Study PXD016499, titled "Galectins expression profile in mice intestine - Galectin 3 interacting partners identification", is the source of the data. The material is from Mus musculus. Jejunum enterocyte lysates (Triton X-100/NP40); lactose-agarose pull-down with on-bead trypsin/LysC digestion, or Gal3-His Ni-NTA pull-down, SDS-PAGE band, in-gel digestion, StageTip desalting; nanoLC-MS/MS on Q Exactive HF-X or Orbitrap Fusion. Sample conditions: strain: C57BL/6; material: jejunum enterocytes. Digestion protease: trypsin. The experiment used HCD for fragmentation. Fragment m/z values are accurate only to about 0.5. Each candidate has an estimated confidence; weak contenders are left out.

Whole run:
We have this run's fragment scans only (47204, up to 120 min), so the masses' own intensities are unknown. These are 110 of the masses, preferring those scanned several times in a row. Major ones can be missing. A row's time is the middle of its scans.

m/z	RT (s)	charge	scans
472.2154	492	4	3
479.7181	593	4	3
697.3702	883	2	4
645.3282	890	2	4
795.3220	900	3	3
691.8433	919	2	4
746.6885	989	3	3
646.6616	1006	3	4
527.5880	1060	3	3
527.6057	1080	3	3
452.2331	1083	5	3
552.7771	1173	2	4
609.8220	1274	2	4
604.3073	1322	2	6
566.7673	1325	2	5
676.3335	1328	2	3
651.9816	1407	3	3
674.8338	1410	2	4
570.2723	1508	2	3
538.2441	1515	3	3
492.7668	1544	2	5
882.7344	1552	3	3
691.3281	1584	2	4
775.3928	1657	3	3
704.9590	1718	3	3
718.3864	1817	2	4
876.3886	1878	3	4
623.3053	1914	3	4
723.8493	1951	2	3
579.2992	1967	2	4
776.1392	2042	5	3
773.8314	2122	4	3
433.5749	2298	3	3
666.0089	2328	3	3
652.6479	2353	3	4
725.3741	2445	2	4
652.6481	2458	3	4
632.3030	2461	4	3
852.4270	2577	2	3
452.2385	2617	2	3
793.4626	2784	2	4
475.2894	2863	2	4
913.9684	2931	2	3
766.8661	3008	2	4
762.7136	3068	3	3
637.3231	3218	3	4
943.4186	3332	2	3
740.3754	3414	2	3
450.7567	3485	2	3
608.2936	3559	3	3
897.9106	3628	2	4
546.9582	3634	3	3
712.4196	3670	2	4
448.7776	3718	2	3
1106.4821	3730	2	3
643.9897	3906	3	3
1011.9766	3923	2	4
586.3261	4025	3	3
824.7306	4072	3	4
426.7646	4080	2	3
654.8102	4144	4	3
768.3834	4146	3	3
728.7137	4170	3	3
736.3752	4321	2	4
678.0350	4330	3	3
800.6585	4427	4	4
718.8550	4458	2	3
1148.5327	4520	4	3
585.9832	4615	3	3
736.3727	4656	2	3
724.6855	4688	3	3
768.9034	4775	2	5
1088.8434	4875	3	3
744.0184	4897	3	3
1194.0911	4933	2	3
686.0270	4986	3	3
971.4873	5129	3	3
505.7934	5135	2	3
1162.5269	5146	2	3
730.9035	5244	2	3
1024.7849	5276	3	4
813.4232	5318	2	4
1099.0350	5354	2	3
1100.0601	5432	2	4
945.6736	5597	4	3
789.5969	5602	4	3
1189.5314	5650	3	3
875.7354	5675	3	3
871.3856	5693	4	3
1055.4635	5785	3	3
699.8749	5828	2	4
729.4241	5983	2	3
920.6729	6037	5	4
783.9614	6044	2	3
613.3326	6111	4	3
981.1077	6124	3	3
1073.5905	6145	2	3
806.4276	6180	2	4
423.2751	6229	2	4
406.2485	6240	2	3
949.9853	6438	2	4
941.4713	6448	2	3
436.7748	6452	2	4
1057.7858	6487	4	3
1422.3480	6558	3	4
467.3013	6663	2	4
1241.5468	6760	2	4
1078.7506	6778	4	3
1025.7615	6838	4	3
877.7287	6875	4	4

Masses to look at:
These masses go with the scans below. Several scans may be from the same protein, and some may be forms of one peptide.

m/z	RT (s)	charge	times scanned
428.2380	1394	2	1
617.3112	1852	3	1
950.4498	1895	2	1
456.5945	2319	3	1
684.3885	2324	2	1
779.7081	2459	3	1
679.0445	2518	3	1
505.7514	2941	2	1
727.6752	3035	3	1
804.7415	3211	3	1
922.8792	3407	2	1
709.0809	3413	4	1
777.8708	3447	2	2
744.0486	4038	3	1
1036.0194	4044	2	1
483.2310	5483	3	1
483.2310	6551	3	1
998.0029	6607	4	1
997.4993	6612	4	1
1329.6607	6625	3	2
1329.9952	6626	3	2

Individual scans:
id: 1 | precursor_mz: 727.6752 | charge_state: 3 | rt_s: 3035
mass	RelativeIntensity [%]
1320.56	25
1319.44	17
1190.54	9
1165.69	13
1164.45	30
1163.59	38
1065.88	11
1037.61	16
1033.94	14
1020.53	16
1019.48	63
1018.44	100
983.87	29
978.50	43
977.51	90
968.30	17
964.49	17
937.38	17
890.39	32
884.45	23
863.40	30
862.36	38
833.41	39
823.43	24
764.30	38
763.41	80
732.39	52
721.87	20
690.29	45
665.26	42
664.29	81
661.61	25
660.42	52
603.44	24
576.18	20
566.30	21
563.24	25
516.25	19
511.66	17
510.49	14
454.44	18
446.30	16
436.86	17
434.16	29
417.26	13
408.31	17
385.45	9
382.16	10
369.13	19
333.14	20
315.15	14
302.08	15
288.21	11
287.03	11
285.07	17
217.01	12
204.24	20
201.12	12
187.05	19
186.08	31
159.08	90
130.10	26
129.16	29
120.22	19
Explained peaks: 204.24 [y2], 333.14 [y3], 434.16 [y4], 563.24 [y5], 664.29 [y6], 763.41 [y7], 382.16 [y7^2+], 862.36 [y8], 977.51 [y9], 1163.59 [y10], 964.49 [y17^2+], 369.13 [b3], 516.25 [b4], 302.08 [b5^2+], 732.39 [b6], 890.39 [b8], 1018.44 [b9], 1319.44 [b11], 660.42 [b11^2+], 186.08 [y2-H2O], 315.15 [y3-H2O], 129.16 [a1], 417.26 [b7^2+ or y4-NH3], 833.41 [b7 or y15^2+], 721.87 [p-H2O^3+], 120.22 [F immonium], 159.08 [W immonium], 665.26 [y6 isotope], 764.30 [y7 isotope], 978.50 [y9 isotope], 1019.48 [b9 isotope], 1164.45 [y10 isotope]
Top hit: RPDFSETGQWDVVTETEGK [almost certain, 99%]
Protein: Dimethylaniline monooxygenase [N-oxide-forming] 4 (Fmo4, Q8VHG0)

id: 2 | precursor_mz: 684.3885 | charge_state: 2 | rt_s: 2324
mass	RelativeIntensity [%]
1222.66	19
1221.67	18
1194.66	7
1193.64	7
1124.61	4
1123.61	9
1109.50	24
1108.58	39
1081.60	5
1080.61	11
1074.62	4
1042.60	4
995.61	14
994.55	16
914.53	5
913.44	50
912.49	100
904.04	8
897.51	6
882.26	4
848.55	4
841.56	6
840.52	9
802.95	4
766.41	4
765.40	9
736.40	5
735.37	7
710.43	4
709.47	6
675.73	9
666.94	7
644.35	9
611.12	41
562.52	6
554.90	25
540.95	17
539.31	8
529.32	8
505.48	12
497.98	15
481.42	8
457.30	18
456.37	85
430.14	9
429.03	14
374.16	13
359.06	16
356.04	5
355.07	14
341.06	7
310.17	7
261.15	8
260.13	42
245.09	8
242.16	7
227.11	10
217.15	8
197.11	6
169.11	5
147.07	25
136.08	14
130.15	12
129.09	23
Explained peaks: 147.07 [y1], 260.13 [y2], 456.37 [y4], 897.51 [y8], 994.55 [y9], 497.98 [y9^2+], 1123.61 [y10], 562.52 [y10^2+], 611.12 [y11^2+], 245.09 [b2], 374.16 [b3], 912.49 [b8], 505.48 [b9^2+], 1108.58 [b10], 554.90 [b10^2+], 1221.67 [b11], 129.09 [y1-H2O], 242.16 [y2-H2O], 227.11 [b2-H2O], 217.15 [a2], 1080.61 [a10], 1193.64 [a11], 457.30 [y4 isotope], 913.44 [b8 isotope], 1109.50 [b10 isotope], 1124.61 [y10 isotope]
Top hit: FPEPARVDPVLK [almost certain, 99%]
Protein: Beta-1,4 N-acetylgalactosaminyltransferase 2 (B4galnt2, Q09199)

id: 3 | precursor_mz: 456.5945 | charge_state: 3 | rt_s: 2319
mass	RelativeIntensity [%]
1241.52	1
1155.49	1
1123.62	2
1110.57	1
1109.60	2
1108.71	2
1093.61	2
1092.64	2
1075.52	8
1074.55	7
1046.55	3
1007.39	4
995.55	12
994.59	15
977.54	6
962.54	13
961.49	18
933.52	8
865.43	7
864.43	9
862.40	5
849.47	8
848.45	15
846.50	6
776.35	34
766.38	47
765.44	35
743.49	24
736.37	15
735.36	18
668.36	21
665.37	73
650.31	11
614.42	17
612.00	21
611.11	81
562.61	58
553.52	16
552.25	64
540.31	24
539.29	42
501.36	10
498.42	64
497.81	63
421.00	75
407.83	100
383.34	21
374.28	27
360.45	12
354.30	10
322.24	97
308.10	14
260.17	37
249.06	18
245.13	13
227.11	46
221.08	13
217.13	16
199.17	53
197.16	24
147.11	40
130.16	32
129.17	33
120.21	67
The same neutral mass as scan 2, at another charge and at about the same time. The peaks in common include that scan's b10, y1, y2, y9, y9^2+, y10, y10^2+ and y11^2+.
Explained peaks: 147.11 [y1], 260.17 [y2], 994.59 [y9], 497.81 [y9^2+], 1123.62 [y10], 562.61 [y10^2+], 611.11 [y11^2+], 407.83 [y11^3+], 245.13 [b2], 374.28 [b3], 1108.71 [b10], 129.17 [y1-H2O], 977.54 [y9-NH3], 227.11 [b2-H2O], 217.13 [a2], 553.52 [y10-H2O^2+ or y5-H2O], 120.21 [F immonium]
Top hit: FPEPARVDPVLK [highly likely, 90%]
Protein: Beta-1,4 N-acetylgalactosaminyltransferase 2 (B4galnt2, Q09199)

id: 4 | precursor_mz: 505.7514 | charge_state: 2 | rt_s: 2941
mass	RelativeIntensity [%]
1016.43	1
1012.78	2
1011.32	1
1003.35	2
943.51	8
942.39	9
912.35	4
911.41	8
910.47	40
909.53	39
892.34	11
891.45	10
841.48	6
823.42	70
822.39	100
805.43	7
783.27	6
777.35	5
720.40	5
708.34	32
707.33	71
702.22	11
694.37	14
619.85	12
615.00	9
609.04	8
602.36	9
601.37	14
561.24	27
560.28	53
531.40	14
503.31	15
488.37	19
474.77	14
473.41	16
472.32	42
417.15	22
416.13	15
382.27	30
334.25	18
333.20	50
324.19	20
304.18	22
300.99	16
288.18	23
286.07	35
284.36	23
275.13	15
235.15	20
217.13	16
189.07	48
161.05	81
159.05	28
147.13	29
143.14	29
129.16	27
Explained peaks: 147.13 [y1], 333.20 [y2], 503.31 [y4], 560.28 [y5], 707.33 [y6], 822.39 [y7], 909.53 [y8], 189.07 [b2], 304.18 [b3], 129.16 [y1-H2O], 805.43 [y7-NH3], 891.45 [y8-H2O], 286.07 [b3-H2O], 161.05 [a2], 159.05 [W immonium], 708.34 [y6 isotope]
Top hit: TSDFGGLWK [almost certain, 99%]
Protein: Dimethylaniline monooxygenase [N-oxide-forming] 4 (Fmo4, Q8VHG0)

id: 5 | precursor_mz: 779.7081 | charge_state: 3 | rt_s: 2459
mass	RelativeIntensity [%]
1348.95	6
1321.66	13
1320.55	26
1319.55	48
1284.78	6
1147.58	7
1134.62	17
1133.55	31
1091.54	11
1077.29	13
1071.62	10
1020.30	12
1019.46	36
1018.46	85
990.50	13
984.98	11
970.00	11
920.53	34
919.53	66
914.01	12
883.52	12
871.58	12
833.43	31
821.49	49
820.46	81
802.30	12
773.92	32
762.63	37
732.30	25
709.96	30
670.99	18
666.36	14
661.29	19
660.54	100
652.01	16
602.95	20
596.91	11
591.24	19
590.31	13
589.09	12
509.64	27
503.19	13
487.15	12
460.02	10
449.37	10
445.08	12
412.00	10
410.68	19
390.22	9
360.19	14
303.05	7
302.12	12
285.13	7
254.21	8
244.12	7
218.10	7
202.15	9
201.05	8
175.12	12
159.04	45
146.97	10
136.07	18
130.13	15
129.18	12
Relative to scan 1, the neutral mass is about 156.10 Da heavier. Recurring here: that scan's b5^2+ and b6. Shifted by that mass: scan 1's y2 to 360.19 (y3 here), y4 to 590.31 (y5 here), y6 to 820.46 (y7 here), y7 to 919.53 (y8 here), y9 to 1133.55 (y10 here).
Explained peaks: 175.12 [y1], 360.19 [y3], 590.31 [y5], 820.46 [y7], 410.68 [y7^2+], 919.53 [y8], 1133.55 [y10], 984.98 [y17^2+], 254.21 [b2], 302.12 [b5^2+], 732.30 [b6], 833.43 [b7], 602.95 [b10^2+], 709.96 [b12^2+], 285.13 [y2-H2O], 802.30 [y7-H2O], 129.18 [a1], 990.50 [a9], 509.64 [b9^2+ or y9^2+], 660.54 [y11^2+ or b11^2+], 1018.46 [y9 or b9], 1319.55 [y11 or b11], 773.92 [p-H2O^3+], 159.04 [W immonium], 821.49 [y7 isotope], 920.53 [y8 isotope], 1134.62 [y10 isotope]
Top hit: RPDFSETGQWDVVTETEGKR [almost certain, 99%]
Protein: Dimethylaniline monooxygenase [N-oxide-forming] 4 (Fmo4, Q8VHG0)

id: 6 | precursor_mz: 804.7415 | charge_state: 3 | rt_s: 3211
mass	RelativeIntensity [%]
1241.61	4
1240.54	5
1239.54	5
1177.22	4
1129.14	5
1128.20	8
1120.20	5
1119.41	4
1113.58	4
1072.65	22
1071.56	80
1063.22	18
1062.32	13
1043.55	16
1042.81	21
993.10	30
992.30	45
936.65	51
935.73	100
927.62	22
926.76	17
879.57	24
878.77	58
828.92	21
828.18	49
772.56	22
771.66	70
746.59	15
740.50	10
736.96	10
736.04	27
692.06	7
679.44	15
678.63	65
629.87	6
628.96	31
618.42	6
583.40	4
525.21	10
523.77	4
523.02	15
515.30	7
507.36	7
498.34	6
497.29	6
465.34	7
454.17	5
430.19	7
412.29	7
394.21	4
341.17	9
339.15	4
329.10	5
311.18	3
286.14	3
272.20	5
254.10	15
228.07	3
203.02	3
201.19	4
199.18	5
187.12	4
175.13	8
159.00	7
Explained peaks: 175.13 [y1], 465.34 [y8^2+], 523.02 [y9^2+], 628.96 [y11^2+], 678.63 [y12^2+], 736.04 [y13^2+], 771.66 [y14^2+], 828.18 [y15^2+], 878.77 [y16^2+], 935.73 [y17^2+], 992.30 [y18^2+], 1042.81 [y19^2+], 159.00 [b2], 272.20 [b3], 329.10 [b4], 430.19 [b5], 286.14 [y2-NH3], 498.34 [y4-H2O], 1239.54 [y11-NH3], 1062.32 [y20-H2O^2+], 254.10 [b3-H2O], 311.18 [b4-H2O], 412.29 [b5-H2O], 525.21 [b6-H2O], 740.50 [b8-H2O], 1240.54 [y11-NH3 isotope]
Top hit: ASLGTLNTLADVPDDEVQGRGQR [almost certain, 99%]
Protein: Beta-1,4 N-acetylgalactosaminyltransferase 2 (B4galnt2, Q09199)

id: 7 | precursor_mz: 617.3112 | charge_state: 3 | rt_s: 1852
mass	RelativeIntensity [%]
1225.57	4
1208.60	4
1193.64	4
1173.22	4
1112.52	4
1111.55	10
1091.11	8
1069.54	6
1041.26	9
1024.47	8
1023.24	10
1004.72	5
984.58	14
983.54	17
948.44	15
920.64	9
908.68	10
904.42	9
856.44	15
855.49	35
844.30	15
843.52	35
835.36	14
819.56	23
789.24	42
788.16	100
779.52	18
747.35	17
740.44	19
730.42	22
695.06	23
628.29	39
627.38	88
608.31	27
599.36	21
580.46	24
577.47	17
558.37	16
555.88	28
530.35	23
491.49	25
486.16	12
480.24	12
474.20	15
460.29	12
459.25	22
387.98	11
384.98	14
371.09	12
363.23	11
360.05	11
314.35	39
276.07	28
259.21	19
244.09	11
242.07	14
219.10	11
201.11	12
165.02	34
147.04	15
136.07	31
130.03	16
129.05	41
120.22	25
Explained peaks: 459.25 [y4], 530.35 [y5], 627.38 [y6], 314.35 [y6^2+], 740.44 [y7], 855.49 [y8], 983.54 [y9], 1111.55 [y10], 1225.57 [y11], 695.06 [y12^2+], 730.42 [y13^2+], 788.16 [y14^2+], 276.07 [b2], 555.88 [b9^2+], 1208.60 [y11-NH3], 259.21 [b2-NH3], 608.31 [b5-NH3], 363.23 [a3], 136.07 [Y immonium], 628.29 [y6 isotope], 856.44 [y8 isotope], 984.58 [y9 isotope], 1112.52 [y10 isotope]
Top hit: FQDAYNQKDLPAVNAR [almost certain, 99%]
Protein: Beta-1,4 N-acetylgalactosaminyltransferase 2 (B4galnt2, Q09199)

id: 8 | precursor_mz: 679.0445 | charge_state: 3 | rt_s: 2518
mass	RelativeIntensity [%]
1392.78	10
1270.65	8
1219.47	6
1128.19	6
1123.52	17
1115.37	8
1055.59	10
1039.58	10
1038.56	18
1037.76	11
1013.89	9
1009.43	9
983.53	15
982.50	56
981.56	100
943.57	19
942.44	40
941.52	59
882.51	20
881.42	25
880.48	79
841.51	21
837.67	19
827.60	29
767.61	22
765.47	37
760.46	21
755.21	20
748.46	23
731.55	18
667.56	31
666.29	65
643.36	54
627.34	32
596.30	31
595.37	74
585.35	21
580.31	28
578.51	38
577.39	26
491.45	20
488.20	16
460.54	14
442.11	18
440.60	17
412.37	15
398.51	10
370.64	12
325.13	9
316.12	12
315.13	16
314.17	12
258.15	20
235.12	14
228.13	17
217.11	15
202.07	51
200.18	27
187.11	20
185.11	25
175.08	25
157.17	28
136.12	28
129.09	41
Explained peaks: 595.37 [y5], 666.29 [y6], 765.47 [y7], 880.48 [y8], 981.56 [y9], 491.45 [y9^2+], 1392.78 [y13], 202.07 [b2], 315.13 [b3], 643.36 [b6], 370.64 [b7^2+], 827.60 [b8], 941.52 [b9], 578.51 [b11^2+], 1270.65 [b12], 129.09 [y1-H2O], 577.39 [y5-H2O], 748.46 [y7-NH3], 185.11 [b2-NH3], 760.46 [b15-H2O^2+], 596.30 [y5 isotope], 881.42 [y8 isotope], 942.44 [b9 isotope], 982.50 [y9 isotope]
Top hit: SNLTKVPSNITDVAPHLTK [almost certain, 99%]
Protein: Volume-regulated anion channel subunit LRRC8D (Lrrc8d, Q8BGR2)

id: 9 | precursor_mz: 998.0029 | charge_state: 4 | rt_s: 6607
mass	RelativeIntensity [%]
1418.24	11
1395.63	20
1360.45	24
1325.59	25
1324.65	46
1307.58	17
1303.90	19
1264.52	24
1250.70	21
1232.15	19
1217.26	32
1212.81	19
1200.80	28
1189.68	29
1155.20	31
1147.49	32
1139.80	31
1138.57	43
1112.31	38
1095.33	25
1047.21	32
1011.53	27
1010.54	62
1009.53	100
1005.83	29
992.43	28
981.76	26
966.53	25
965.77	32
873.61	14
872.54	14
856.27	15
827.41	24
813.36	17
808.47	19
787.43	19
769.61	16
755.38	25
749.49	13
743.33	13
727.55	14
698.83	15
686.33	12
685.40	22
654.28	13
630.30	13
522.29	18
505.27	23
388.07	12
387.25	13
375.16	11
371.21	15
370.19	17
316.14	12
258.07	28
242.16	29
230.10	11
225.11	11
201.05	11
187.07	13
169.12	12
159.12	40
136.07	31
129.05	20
Explained peaks: 375.16 [y3], 522.29 [y4], 685.40 [y5], 813.36 [y6], 1009.53 [y8], 1138.57 [y9], 1324.65 [y10], 1395.63 [y11], 242.16 [b2], 370.19 [b3], 630.30 [b5], 743.33 [b6], 872.54 [b7], 965.77 [b16^2+], 1047.21 [b17^2+], 1147.49 [b19^2+], 129.05 [y1-H2O], 992.43 [y8-NH3], 1307.58 [y10-NH3], 225.11 [b2-NH3], 505.27 [y4-NH3 or y8^2+], 136.07 [Y immonium], 159.12 [W immonium], 686.33 [y5 isotope], 1010.54 [y8 isotope], 1325.59 [y10 isotope]
Top hit: LQQLFIELTLKSEQEEYEAEGIAWEPVQYFNNK with an M+2 precursor [almost certain, 98%]
Protein: Unconventional myosin-Ic (Myo1c, Q9WTI7)

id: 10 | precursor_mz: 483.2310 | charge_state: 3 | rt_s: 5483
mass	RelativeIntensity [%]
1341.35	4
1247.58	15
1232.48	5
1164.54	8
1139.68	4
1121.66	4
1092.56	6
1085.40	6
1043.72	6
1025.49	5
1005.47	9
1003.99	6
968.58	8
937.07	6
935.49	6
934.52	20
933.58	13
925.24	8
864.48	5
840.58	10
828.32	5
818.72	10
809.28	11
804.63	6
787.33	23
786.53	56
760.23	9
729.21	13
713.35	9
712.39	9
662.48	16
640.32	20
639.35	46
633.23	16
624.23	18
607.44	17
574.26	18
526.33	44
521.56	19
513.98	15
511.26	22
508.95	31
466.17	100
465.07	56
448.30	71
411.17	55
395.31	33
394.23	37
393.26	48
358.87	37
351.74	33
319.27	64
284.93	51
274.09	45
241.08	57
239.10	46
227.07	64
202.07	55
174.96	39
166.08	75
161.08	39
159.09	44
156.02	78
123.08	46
Explained peaks: 174.96 [y1], 274.09 [y2], 411.17 [y3], 526.33 [y4], 639.35 [y5], 786.53 [y6], 933.58 [y7], 1247.58 [y10], 624.23 [y10^2+], 809.28 [b7], 640.32 [y5 isotope], 787.33 [y6 isotope]
Top hit: CPENAFFLDHVR [highly likely, 90%]
Protein: Unconventional myosin-Ic (Myo1c, Q9WTI7)

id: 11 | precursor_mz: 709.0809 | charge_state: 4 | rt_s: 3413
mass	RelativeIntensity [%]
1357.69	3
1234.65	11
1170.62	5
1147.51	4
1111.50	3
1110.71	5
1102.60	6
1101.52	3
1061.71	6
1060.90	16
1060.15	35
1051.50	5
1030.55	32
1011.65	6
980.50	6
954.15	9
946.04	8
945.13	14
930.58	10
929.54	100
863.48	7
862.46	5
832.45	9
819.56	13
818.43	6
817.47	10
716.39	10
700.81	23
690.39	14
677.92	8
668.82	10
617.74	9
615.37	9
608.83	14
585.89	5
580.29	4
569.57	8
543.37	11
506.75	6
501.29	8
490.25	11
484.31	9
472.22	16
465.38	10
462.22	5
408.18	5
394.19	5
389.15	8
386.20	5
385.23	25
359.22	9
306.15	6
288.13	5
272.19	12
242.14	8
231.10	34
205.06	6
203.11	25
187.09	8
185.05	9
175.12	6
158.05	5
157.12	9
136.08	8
Explained peaks: 175.12 [y1], 203.11 [y3^2+], 231.10 [y4^2+], 832.45 [y7], 929.54 [y8], 465.38 [y8^2+], 359.22 [b3], 472.22 [b4], 543.37 [b5], 272.19 [b5^2+], 608.83 [b11^2+], 157.12 [y1-H2O], 1051.50 [b10-H2O], 930.58 [y8 isotope]
Top hit: NEDLAELLNGM[+15.9949]DEELDSPEELGTKR [highly likely, 85%]
Protein: Ankyrin-3 (Ank3, G5E8K5)

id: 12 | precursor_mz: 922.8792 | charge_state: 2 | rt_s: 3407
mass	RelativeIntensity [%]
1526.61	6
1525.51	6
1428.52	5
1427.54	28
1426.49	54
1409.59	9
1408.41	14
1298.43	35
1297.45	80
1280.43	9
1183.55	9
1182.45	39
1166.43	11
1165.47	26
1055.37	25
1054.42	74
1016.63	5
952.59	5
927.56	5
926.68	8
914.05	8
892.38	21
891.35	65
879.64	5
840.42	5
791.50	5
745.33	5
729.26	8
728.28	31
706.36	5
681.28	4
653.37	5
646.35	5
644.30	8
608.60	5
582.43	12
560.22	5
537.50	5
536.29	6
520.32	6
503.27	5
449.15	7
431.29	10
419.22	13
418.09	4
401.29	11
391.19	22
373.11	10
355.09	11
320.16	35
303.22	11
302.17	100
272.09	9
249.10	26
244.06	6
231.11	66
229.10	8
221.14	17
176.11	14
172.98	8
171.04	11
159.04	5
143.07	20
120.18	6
Explained peaks: no assignments
Top hit: no confident match

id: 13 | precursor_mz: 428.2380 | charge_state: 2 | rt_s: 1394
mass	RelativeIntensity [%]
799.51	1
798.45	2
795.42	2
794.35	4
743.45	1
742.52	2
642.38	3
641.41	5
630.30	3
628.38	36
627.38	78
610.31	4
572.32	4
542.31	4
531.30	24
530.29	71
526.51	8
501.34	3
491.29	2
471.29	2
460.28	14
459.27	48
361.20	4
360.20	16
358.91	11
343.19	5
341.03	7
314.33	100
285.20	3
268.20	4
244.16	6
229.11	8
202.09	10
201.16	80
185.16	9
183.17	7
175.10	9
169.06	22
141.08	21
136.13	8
Relative to scan 7, the neutral mass is about 994.45 Da lighter. Recurring here: scan 7's y4, y5, y6 and y6^2+.
Explained peaks: 175.10 [y1], 360.20 [y3], 459.27 [y4], 530.29 [y5], 627.38 [y6], 314.33 [y6^2+], 343.19 [y3-NH3], 201.16 [a2], 361.20 [y3 isotope], 460.28 [y4 isotope], 531.30 [y5 isotope], 628.38 [y6 isotope]
Top hit: DLPAVNAR [almost certain, 99%]
Protein: Beta-1,4 N-acetylgalactosaminyltransferase 2 (B4galnt2, Q09199)

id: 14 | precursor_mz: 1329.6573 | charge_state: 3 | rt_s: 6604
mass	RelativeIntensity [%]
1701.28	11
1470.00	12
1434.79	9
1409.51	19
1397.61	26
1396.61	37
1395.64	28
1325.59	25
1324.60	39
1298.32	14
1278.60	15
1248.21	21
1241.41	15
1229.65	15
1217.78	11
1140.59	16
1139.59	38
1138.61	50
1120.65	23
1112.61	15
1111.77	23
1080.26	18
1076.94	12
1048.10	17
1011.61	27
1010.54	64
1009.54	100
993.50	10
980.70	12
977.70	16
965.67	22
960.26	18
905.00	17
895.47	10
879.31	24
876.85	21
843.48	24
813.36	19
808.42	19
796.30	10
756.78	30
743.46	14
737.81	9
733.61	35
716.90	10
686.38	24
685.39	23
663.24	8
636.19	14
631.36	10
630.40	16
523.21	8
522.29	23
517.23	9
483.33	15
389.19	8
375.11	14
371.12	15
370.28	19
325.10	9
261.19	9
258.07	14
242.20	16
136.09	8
Explained peaks: 261.19 [y2], 375.11 [y3], 522.29 [y4], 685.39 [y5], 813.36 [y6], 1009.54 [y8], 1138.61 [y9], 1324.60 [y10], 1395.64 [y11], 242.20 [b2], 370.28 [b3], 483.33 [b4], 630.40 [b5], 743.46 [b6], 965.67 [b16^2+], 1111.77 [b18^2+], 796.30 [y6-NH3], 895.47 [y7-NH3], 136.09 [Y immonium], 523.21 [y4 isotope], 1010.54 [y8 isotope], 1139.59 [y9 isotope], 1325.59 [y10 isotope]
Top hit: LQQLFIELTLKSEQEEYEAEGIAWEPVQYFNNK [almost certain, 99%]
Protein: Unconventional myosin-Ic (Myo1c, Q9WTI7)

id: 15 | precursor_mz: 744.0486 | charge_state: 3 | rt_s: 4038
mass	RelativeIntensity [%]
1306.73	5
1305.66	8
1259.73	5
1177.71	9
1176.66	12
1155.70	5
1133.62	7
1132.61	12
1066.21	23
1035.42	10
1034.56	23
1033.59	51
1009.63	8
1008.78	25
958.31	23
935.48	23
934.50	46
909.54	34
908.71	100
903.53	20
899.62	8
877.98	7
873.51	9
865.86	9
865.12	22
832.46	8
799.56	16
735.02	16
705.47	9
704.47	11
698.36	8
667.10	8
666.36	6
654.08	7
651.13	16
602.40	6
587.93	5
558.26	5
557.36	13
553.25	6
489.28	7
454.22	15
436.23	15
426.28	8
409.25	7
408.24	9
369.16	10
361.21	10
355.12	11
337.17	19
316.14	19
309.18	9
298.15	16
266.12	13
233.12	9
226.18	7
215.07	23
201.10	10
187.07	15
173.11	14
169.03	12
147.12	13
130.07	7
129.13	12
Explained peaks: 147.12 [y1], 361.21 [y3], 557.36 [y5], 704.47 [y6], 832.46 [y7], 903.53 [y8], 1176.66 [y11], 1305.66 [y12], 436.23 [y12^3+], 735.02 [y13^2+], 799.56 [y14^2+], 865.12 [y15^2+], 908.71 [y16^2+], 958.31 [y17^2+], 1008.78 [y18^2+], 1066.21 [y19^2+], 215.07 [b2], 316.14 [b3], 129.13 [y1-H2O], 899.62 [y16-H2O^2+], 298.15 [b3-H2O], 1033.59 [b19-H2O^2+], 187.07 [a2], 558.26 [y5 isotope], 1177.71 [y11 isotope], 1306.73 [y12 isotope]
Top hit: VDTVSMEYESSVAKFPVTIK [almost certain, 99%]
Protein: Beta-1,4 N-acetylgalactosaminyltransferase 2 (B4galnt2, Q09199)

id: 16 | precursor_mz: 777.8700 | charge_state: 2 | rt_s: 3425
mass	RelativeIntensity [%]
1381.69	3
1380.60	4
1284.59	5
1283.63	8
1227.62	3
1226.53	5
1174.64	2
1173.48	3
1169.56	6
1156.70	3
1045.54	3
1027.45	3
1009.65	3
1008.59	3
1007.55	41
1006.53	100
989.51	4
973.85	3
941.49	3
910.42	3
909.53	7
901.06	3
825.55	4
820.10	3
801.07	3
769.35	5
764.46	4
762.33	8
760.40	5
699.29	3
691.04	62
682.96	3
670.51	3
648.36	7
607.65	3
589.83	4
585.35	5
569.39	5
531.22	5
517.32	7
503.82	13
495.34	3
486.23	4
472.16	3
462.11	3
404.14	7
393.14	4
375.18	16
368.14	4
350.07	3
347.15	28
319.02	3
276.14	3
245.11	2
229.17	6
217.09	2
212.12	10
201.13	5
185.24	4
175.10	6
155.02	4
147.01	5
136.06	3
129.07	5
Explained peaks: 276.14 [y2], 404.14 [y3], 517.32 [y4], 648.36 [y5], 762.33 [y6], 909.53 [y7], 1006.53 [y8], 503.82 [y8^2+], 1169.56 [y9], 585.35 [y9^2+], 1226.53 [y10], 1283.63 [y11], 691.04 [y12^2+], 989.51 [y8-NH3], 368.14 [b5-H2O], 531.22 [b6-H2O], 147.01 [a2], 136.06 [Y immonium], 910.42 [y7 isotope], 1007.55 [y8 isotope], 1227.62 [y10 isotope], 1284.59 [y11 isotope]
Top hit: SSPGGYPFNMIQTR [almost certain, 99%]
Protein: Dimethylaniline monooxygenase [N-oxide-forming] 4 (Fmo4, Q8VHG0)

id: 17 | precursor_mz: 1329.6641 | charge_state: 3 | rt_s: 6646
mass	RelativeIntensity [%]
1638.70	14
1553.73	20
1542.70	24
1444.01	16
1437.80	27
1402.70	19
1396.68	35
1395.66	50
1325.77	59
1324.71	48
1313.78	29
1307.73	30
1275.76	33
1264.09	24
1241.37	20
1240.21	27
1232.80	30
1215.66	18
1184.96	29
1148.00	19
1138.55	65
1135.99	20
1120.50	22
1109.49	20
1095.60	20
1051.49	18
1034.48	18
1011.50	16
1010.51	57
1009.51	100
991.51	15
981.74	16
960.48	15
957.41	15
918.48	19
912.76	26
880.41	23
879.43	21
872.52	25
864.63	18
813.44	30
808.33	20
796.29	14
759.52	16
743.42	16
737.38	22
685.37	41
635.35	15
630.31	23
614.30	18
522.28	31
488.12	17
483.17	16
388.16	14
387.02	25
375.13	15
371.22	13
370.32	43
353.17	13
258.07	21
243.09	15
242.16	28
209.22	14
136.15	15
The same precursor as scan 14. Shared peaks include that scan's y3, y4, y5, y6, y8, y9, y10 and y11.
Explained peaks: 375.13 [y3], 522.28 [y4], 685.37 [y5], 813.44 [y6], 1009.51 [y8], 1138.55 [y9], 1324.71 [y10], 1395.66 [y11], 242.16 [b2], 370.32 [b3], 483.17 [b4], 630.31 [b5], 743.42 [b6], 872.52 [b7], 1240.21 [b21^2+], 796.29 [y6-NH3], 991.51 [y8-H2O], 353.17 [b3-NH3], 136.15 [Y immonium], 371.22 [b3 isotope], 1010.51 [y8 isotope], 1396.68 [y11 isotope]
Top hit: LQQLFIELTLKSEQEEYEAEGIAWEPVQYFNNK [almost certain, 99%]
Protein: Unconventional myosin-Ic (Myo1c, Q9WTI7)

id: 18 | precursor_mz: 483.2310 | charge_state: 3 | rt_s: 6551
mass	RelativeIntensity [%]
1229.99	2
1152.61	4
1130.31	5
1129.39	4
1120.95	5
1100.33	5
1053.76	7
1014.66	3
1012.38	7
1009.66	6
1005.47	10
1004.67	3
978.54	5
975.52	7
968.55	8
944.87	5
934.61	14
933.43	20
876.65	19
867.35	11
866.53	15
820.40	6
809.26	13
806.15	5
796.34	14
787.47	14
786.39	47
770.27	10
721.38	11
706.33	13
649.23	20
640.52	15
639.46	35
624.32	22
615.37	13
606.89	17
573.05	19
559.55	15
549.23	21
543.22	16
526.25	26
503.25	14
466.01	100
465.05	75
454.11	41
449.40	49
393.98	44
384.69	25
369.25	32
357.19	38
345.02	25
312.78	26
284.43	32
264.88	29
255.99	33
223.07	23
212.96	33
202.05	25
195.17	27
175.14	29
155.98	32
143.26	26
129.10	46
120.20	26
Same precursor as scan 10, but 18 min later. Recurring here: that scan's b7, y1, y4, y5, y6, y7 and y10^2+.
Explained peaks: 175.14 [y1], 526.25 [y4], 639.46 [y5], 786.39 [y6], 393.98 [y6^2+], 933.43 [y7], 1004.67 [y8], 503.25 [y8^2+], 624.32 [y10^2+], 809.26 [b7], 384.69 [y6-H2O^2+], 615.37 [y10-H2O^2+], 120.20 [F immonium], 640.52 [y5 isotope], 787.47 [y6 isotope], 934.61 [y7 isotope]
Top hit: CPENAFFLDHVR [highly likely, 90%]
Protein: Unconventional myosin-Ic (Myo1c, Q9WTI7)

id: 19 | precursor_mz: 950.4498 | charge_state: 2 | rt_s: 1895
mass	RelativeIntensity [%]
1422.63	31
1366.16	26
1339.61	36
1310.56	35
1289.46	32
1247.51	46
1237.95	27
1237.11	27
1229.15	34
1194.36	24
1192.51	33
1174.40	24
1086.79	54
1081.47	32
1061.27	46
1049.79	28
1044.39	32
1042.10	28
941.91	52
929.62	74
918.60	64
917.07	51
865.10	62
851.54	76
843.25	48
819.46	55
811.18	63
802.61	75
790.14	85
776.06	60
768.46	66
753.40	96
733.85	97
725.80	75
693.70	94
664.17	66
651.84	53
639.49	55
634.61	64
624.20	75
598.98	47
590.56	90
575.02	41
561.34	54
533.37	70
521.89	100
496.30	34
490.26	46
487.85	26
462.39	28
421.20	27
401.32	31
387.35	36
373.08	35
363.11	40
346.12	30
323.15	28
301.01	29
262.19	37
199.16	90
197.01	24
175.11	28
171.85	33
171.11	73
Explained peaks: no assignments
Top hit: no reliable match

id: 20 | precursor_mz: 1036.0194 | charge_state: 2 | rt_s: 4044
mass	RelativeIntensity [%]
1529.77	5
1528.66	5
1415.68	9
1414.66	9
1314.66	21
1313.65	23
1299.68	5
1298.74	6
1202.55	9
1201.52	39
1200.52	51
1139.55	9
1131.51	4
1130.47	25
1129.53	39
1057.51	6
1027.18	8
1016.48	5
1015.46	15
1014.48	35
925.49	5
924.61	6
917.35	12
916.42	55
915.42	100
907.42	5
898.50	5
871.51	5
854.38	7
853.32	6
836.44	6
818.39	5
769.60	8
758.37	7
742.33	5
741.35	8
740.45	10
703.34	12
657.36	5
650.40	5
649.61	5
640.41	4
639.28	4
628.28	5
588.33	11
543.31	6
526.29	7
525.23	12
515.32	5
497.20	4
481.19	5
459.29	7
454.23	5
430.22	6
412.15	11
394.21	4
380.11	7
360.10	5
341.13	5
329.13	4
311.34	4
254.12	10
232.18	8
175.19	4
Against scan 6, this peptide measures about 341.18 Da lighter. Shared peaks include that scan's b4, b5 and y1.
Explained peaks: 175.19 [y1], 232.18 [y2], 360.10 [y3], 459.29 [y4], 588.33 [y5], 703.34 [y6], 818.39 [y7], 915.42 [y8], 1014.48 [y9], 1129.53 [y10], 1200.52 [y11], 1313.65 [y12], 1414.66 [y13], 1528.66 [y14], 329.13 [b4], 430.22 [b5], 543.31 [b6], 657.36 [b7], 758.37 [b8], 871.51 [b9], 1057.51 [b11], 254.12 [b3-H2O], 412.15 [b5-H2O], 525.23 [b6-H2O], 639.28 [b7-H2O], 640.41 [b7-NH3], 740.45 [b8-H2O], 854.38 [b9-NH3], 924.61 [b10-H2O], 1139.55 [b12-NH3], 515.32 [a6], 1027.18 [p-H2O^2+], 916.42 [y8 isotope], 1015.46 [y9 isotope], 1130.47 [y10 isotope], 1201.52 [y11 isotope], 1314.66 [y12 isotope], 1415.68 [y13 isotope], 1529.77 [y14 isotope]
Top hit: ASLGTLNTLADVPDDEVQGR [almost certain, 99%]
Protein: Beta-1,4 N-acetylgalactosaminyltransferase 2 (B4galnt2, Q09199)

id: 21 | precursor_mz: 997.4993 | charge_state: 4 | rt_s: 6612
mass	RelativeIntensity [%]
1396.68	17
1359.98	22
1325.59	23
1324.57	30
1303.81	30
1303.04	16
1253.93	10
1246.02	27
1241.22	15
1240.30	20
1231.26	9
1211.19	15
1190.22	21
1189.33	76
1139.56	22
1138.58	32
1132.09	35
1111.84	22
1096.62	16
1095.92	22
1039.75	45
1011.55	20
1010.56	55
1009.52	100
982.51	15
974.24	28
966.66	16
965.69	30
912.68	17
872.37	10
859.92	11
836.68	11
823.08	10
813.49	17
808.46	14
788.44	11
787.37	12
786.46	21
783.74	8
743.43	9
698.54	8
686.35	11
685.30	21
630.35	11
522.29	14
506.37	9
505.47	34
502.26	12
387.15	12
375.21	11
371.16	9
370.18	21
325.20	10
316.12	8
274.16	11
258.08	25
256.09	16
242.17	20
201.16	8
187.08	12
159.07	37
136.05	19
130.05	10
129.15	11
The same neutral mass as scan 17, in a different charge state. Recurring here: that scan's b21^2+, y3, y4, y5, y6, y8, y9 and y10.
Explained peaks: 375.21 [y3], 522.29 [y4], 685.30 [y5], 813.49 [y6], 1009.52 [y8], 505.47 [y8^2+], 1138.58 [y9], 1324.57 [y10], 698.54 [y11^2+], 242.17 [b2], 370.18 [b3], 630.35 [b5], 743.43 [b6], 872.37 [b7], 836.68 [b14^2+], 965.69 [b16^2+], 1111.84 [b18^2+], 1240.30 [b21^2+], 129.15 [y1-H2O], 1231.26 [b21-H2O^2+], 136.05 [Y immonium], 159.07 [W immonium], 686.35 [y5 isotope], 1010.56 [y8 isotope], 1139.56 [y9 isotope], 1325.59 [y10 isotope]
Top hit: LQQLFIELTLKSEQEEYEAEGIAWEPVQYFNNK [almost certain, 99%]
Protein: Unconventional myosin-Ic (Myo1c, Q9WTI7)

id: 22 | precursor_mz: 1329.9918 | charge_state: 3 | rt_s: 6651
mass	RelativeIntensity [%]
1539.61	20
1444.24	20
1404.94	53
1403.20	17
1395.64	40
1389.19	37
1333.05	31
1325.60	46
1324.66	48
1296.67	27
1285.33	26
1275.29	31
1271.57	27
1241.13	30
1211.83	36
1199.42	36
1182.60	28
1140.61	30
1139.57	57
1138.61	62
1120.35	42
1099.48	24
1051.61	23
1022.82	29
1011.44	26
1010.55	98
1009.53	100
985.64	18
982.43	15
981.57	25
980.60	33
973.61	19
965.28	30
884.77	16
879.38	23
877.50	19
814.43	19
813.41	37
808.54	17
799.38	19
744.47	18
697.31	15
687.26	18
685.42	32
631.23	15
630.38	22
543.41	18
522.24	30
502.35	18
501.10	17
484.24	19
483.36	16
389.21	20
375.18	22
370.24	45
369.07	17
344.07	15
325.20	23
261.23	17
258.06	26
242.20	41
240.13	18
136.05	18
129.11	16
Explained peaks: 261.23 [y2], 375.18 [y3], 522.24 [y4], 685.42 [y5], 813.41 [y6], 1009.53 [y8], 1138.61 [y9], 1324.66 [y10], 1395.64 [y11], 1120.35 [y28^3+], 242.20 [b2], 370.24 [b3], 483.36 [b4], 630.38 [b5], 985.64 [b8], 965.28 [b16^2+], 1211.83 [b20^2+], 1296.67 [b22^2+], 129.11 [y1-H2O], 136.05 [Y immonium], 814.43 [y6 isotope], 1325.60 [y10 isotope]
Top hit: LQQLFIELTLKSEQEEYEAEGIAWEPVQYFNNK with an M+1 precursor [more likely than not, 65%] or LQQLFIELTLKSEQ[+0.9840]EEYEAEGIAWEPVQYFNNK [less likely, 15%]
Protein: Unconventional myosin-Ic (Myo1c, Q9WTI7), if the peptide is right

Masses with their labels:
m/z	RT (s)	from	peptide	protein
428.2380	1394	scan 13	DLPAVNAR	B4galnt2
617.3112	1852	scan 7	FQDAYNQKDLPAVNAR	B4galnt2
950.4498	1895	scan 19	unknown	-
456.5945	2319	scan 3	FPEPARVDPVLK	B4galnt2
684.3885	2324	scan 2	FPEPARVDPVLK	B4galnt2
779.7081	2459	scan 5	RPDFSETGQWDVVTETEGKR	Fmo4
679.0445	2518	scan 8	SNLTKVPSNITDVAPHLTK	Lrrc8d
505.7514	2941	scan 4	TSDFGGLWK	Fmo4
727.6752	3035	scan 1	RPDFSETGQWDVVTETEGK	Fmo4
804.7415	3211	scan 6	ASLGTLNTLADVPDDEVQGRGQR	B4galnt2
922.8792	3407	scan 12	unknown	-
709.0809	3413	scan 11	NEDLAELLNGM[+15.9949]DEELDSPEELGTKR	Ank3
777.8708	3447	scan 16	SSPGGYPFNMIQTR	Fmo4
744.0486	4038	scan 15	VDTVSMEYESSVAKFPVTIK	B4galnt2
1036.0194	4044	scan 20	ASLGTLNTLADVPDDEVQGR	B4galnt2
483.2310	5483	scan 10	CPENAFFLDHVR	Myo1c
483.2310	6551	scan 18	CPENAFFLDHVR	Myo1c
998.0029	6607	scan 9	LQQLFIELTLKSEQEEYEAEGIAWEPVQYFNNK with an M+2 precursor	Myo1c
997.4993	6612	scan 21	LQQLFIELTLKSEQEEYEAEGIAWEPVQYFNNK	Myo1c
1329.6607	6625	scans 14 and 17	LQQLFIELTLKSEQEEYEAEGIAWEPVQYFNNK	Myo1c
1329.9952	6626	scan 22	LQQLFIELTLKSEQEEYEAEGIAWEPVQYFNNK with an M+1 precursor (uncertain)	Myo1c, if the peptide is right

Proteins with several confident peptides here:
- Scans 1, 4, 5 and 16: 4 peptides of Dimethylaniline monooxygenase [N-oxide-forming] 4 (Fmo4, Q8VHG0). These scans cover residues 34-42, 116-135 and 224-237 of its 560 residues.
- Scans 2, 3, 6, 7, 13, 15 and 20: 6 peptides of Beta-1,4 N-acetylgalactosaminyltransferase 2 (B4galnt2, Q09199). These scans cover residues 48-59, 96-111, 175-197 and 228-247 of its 510 residues.
- Scans 9, 10, 14, 17, 18 and 21: 2 peptides of Unconventional myosin-Ic (Myo1c, Q9WTI7). These scans cover residues 445-477 and 802-813 of its 1063 residues. Scan 22 may belong here too.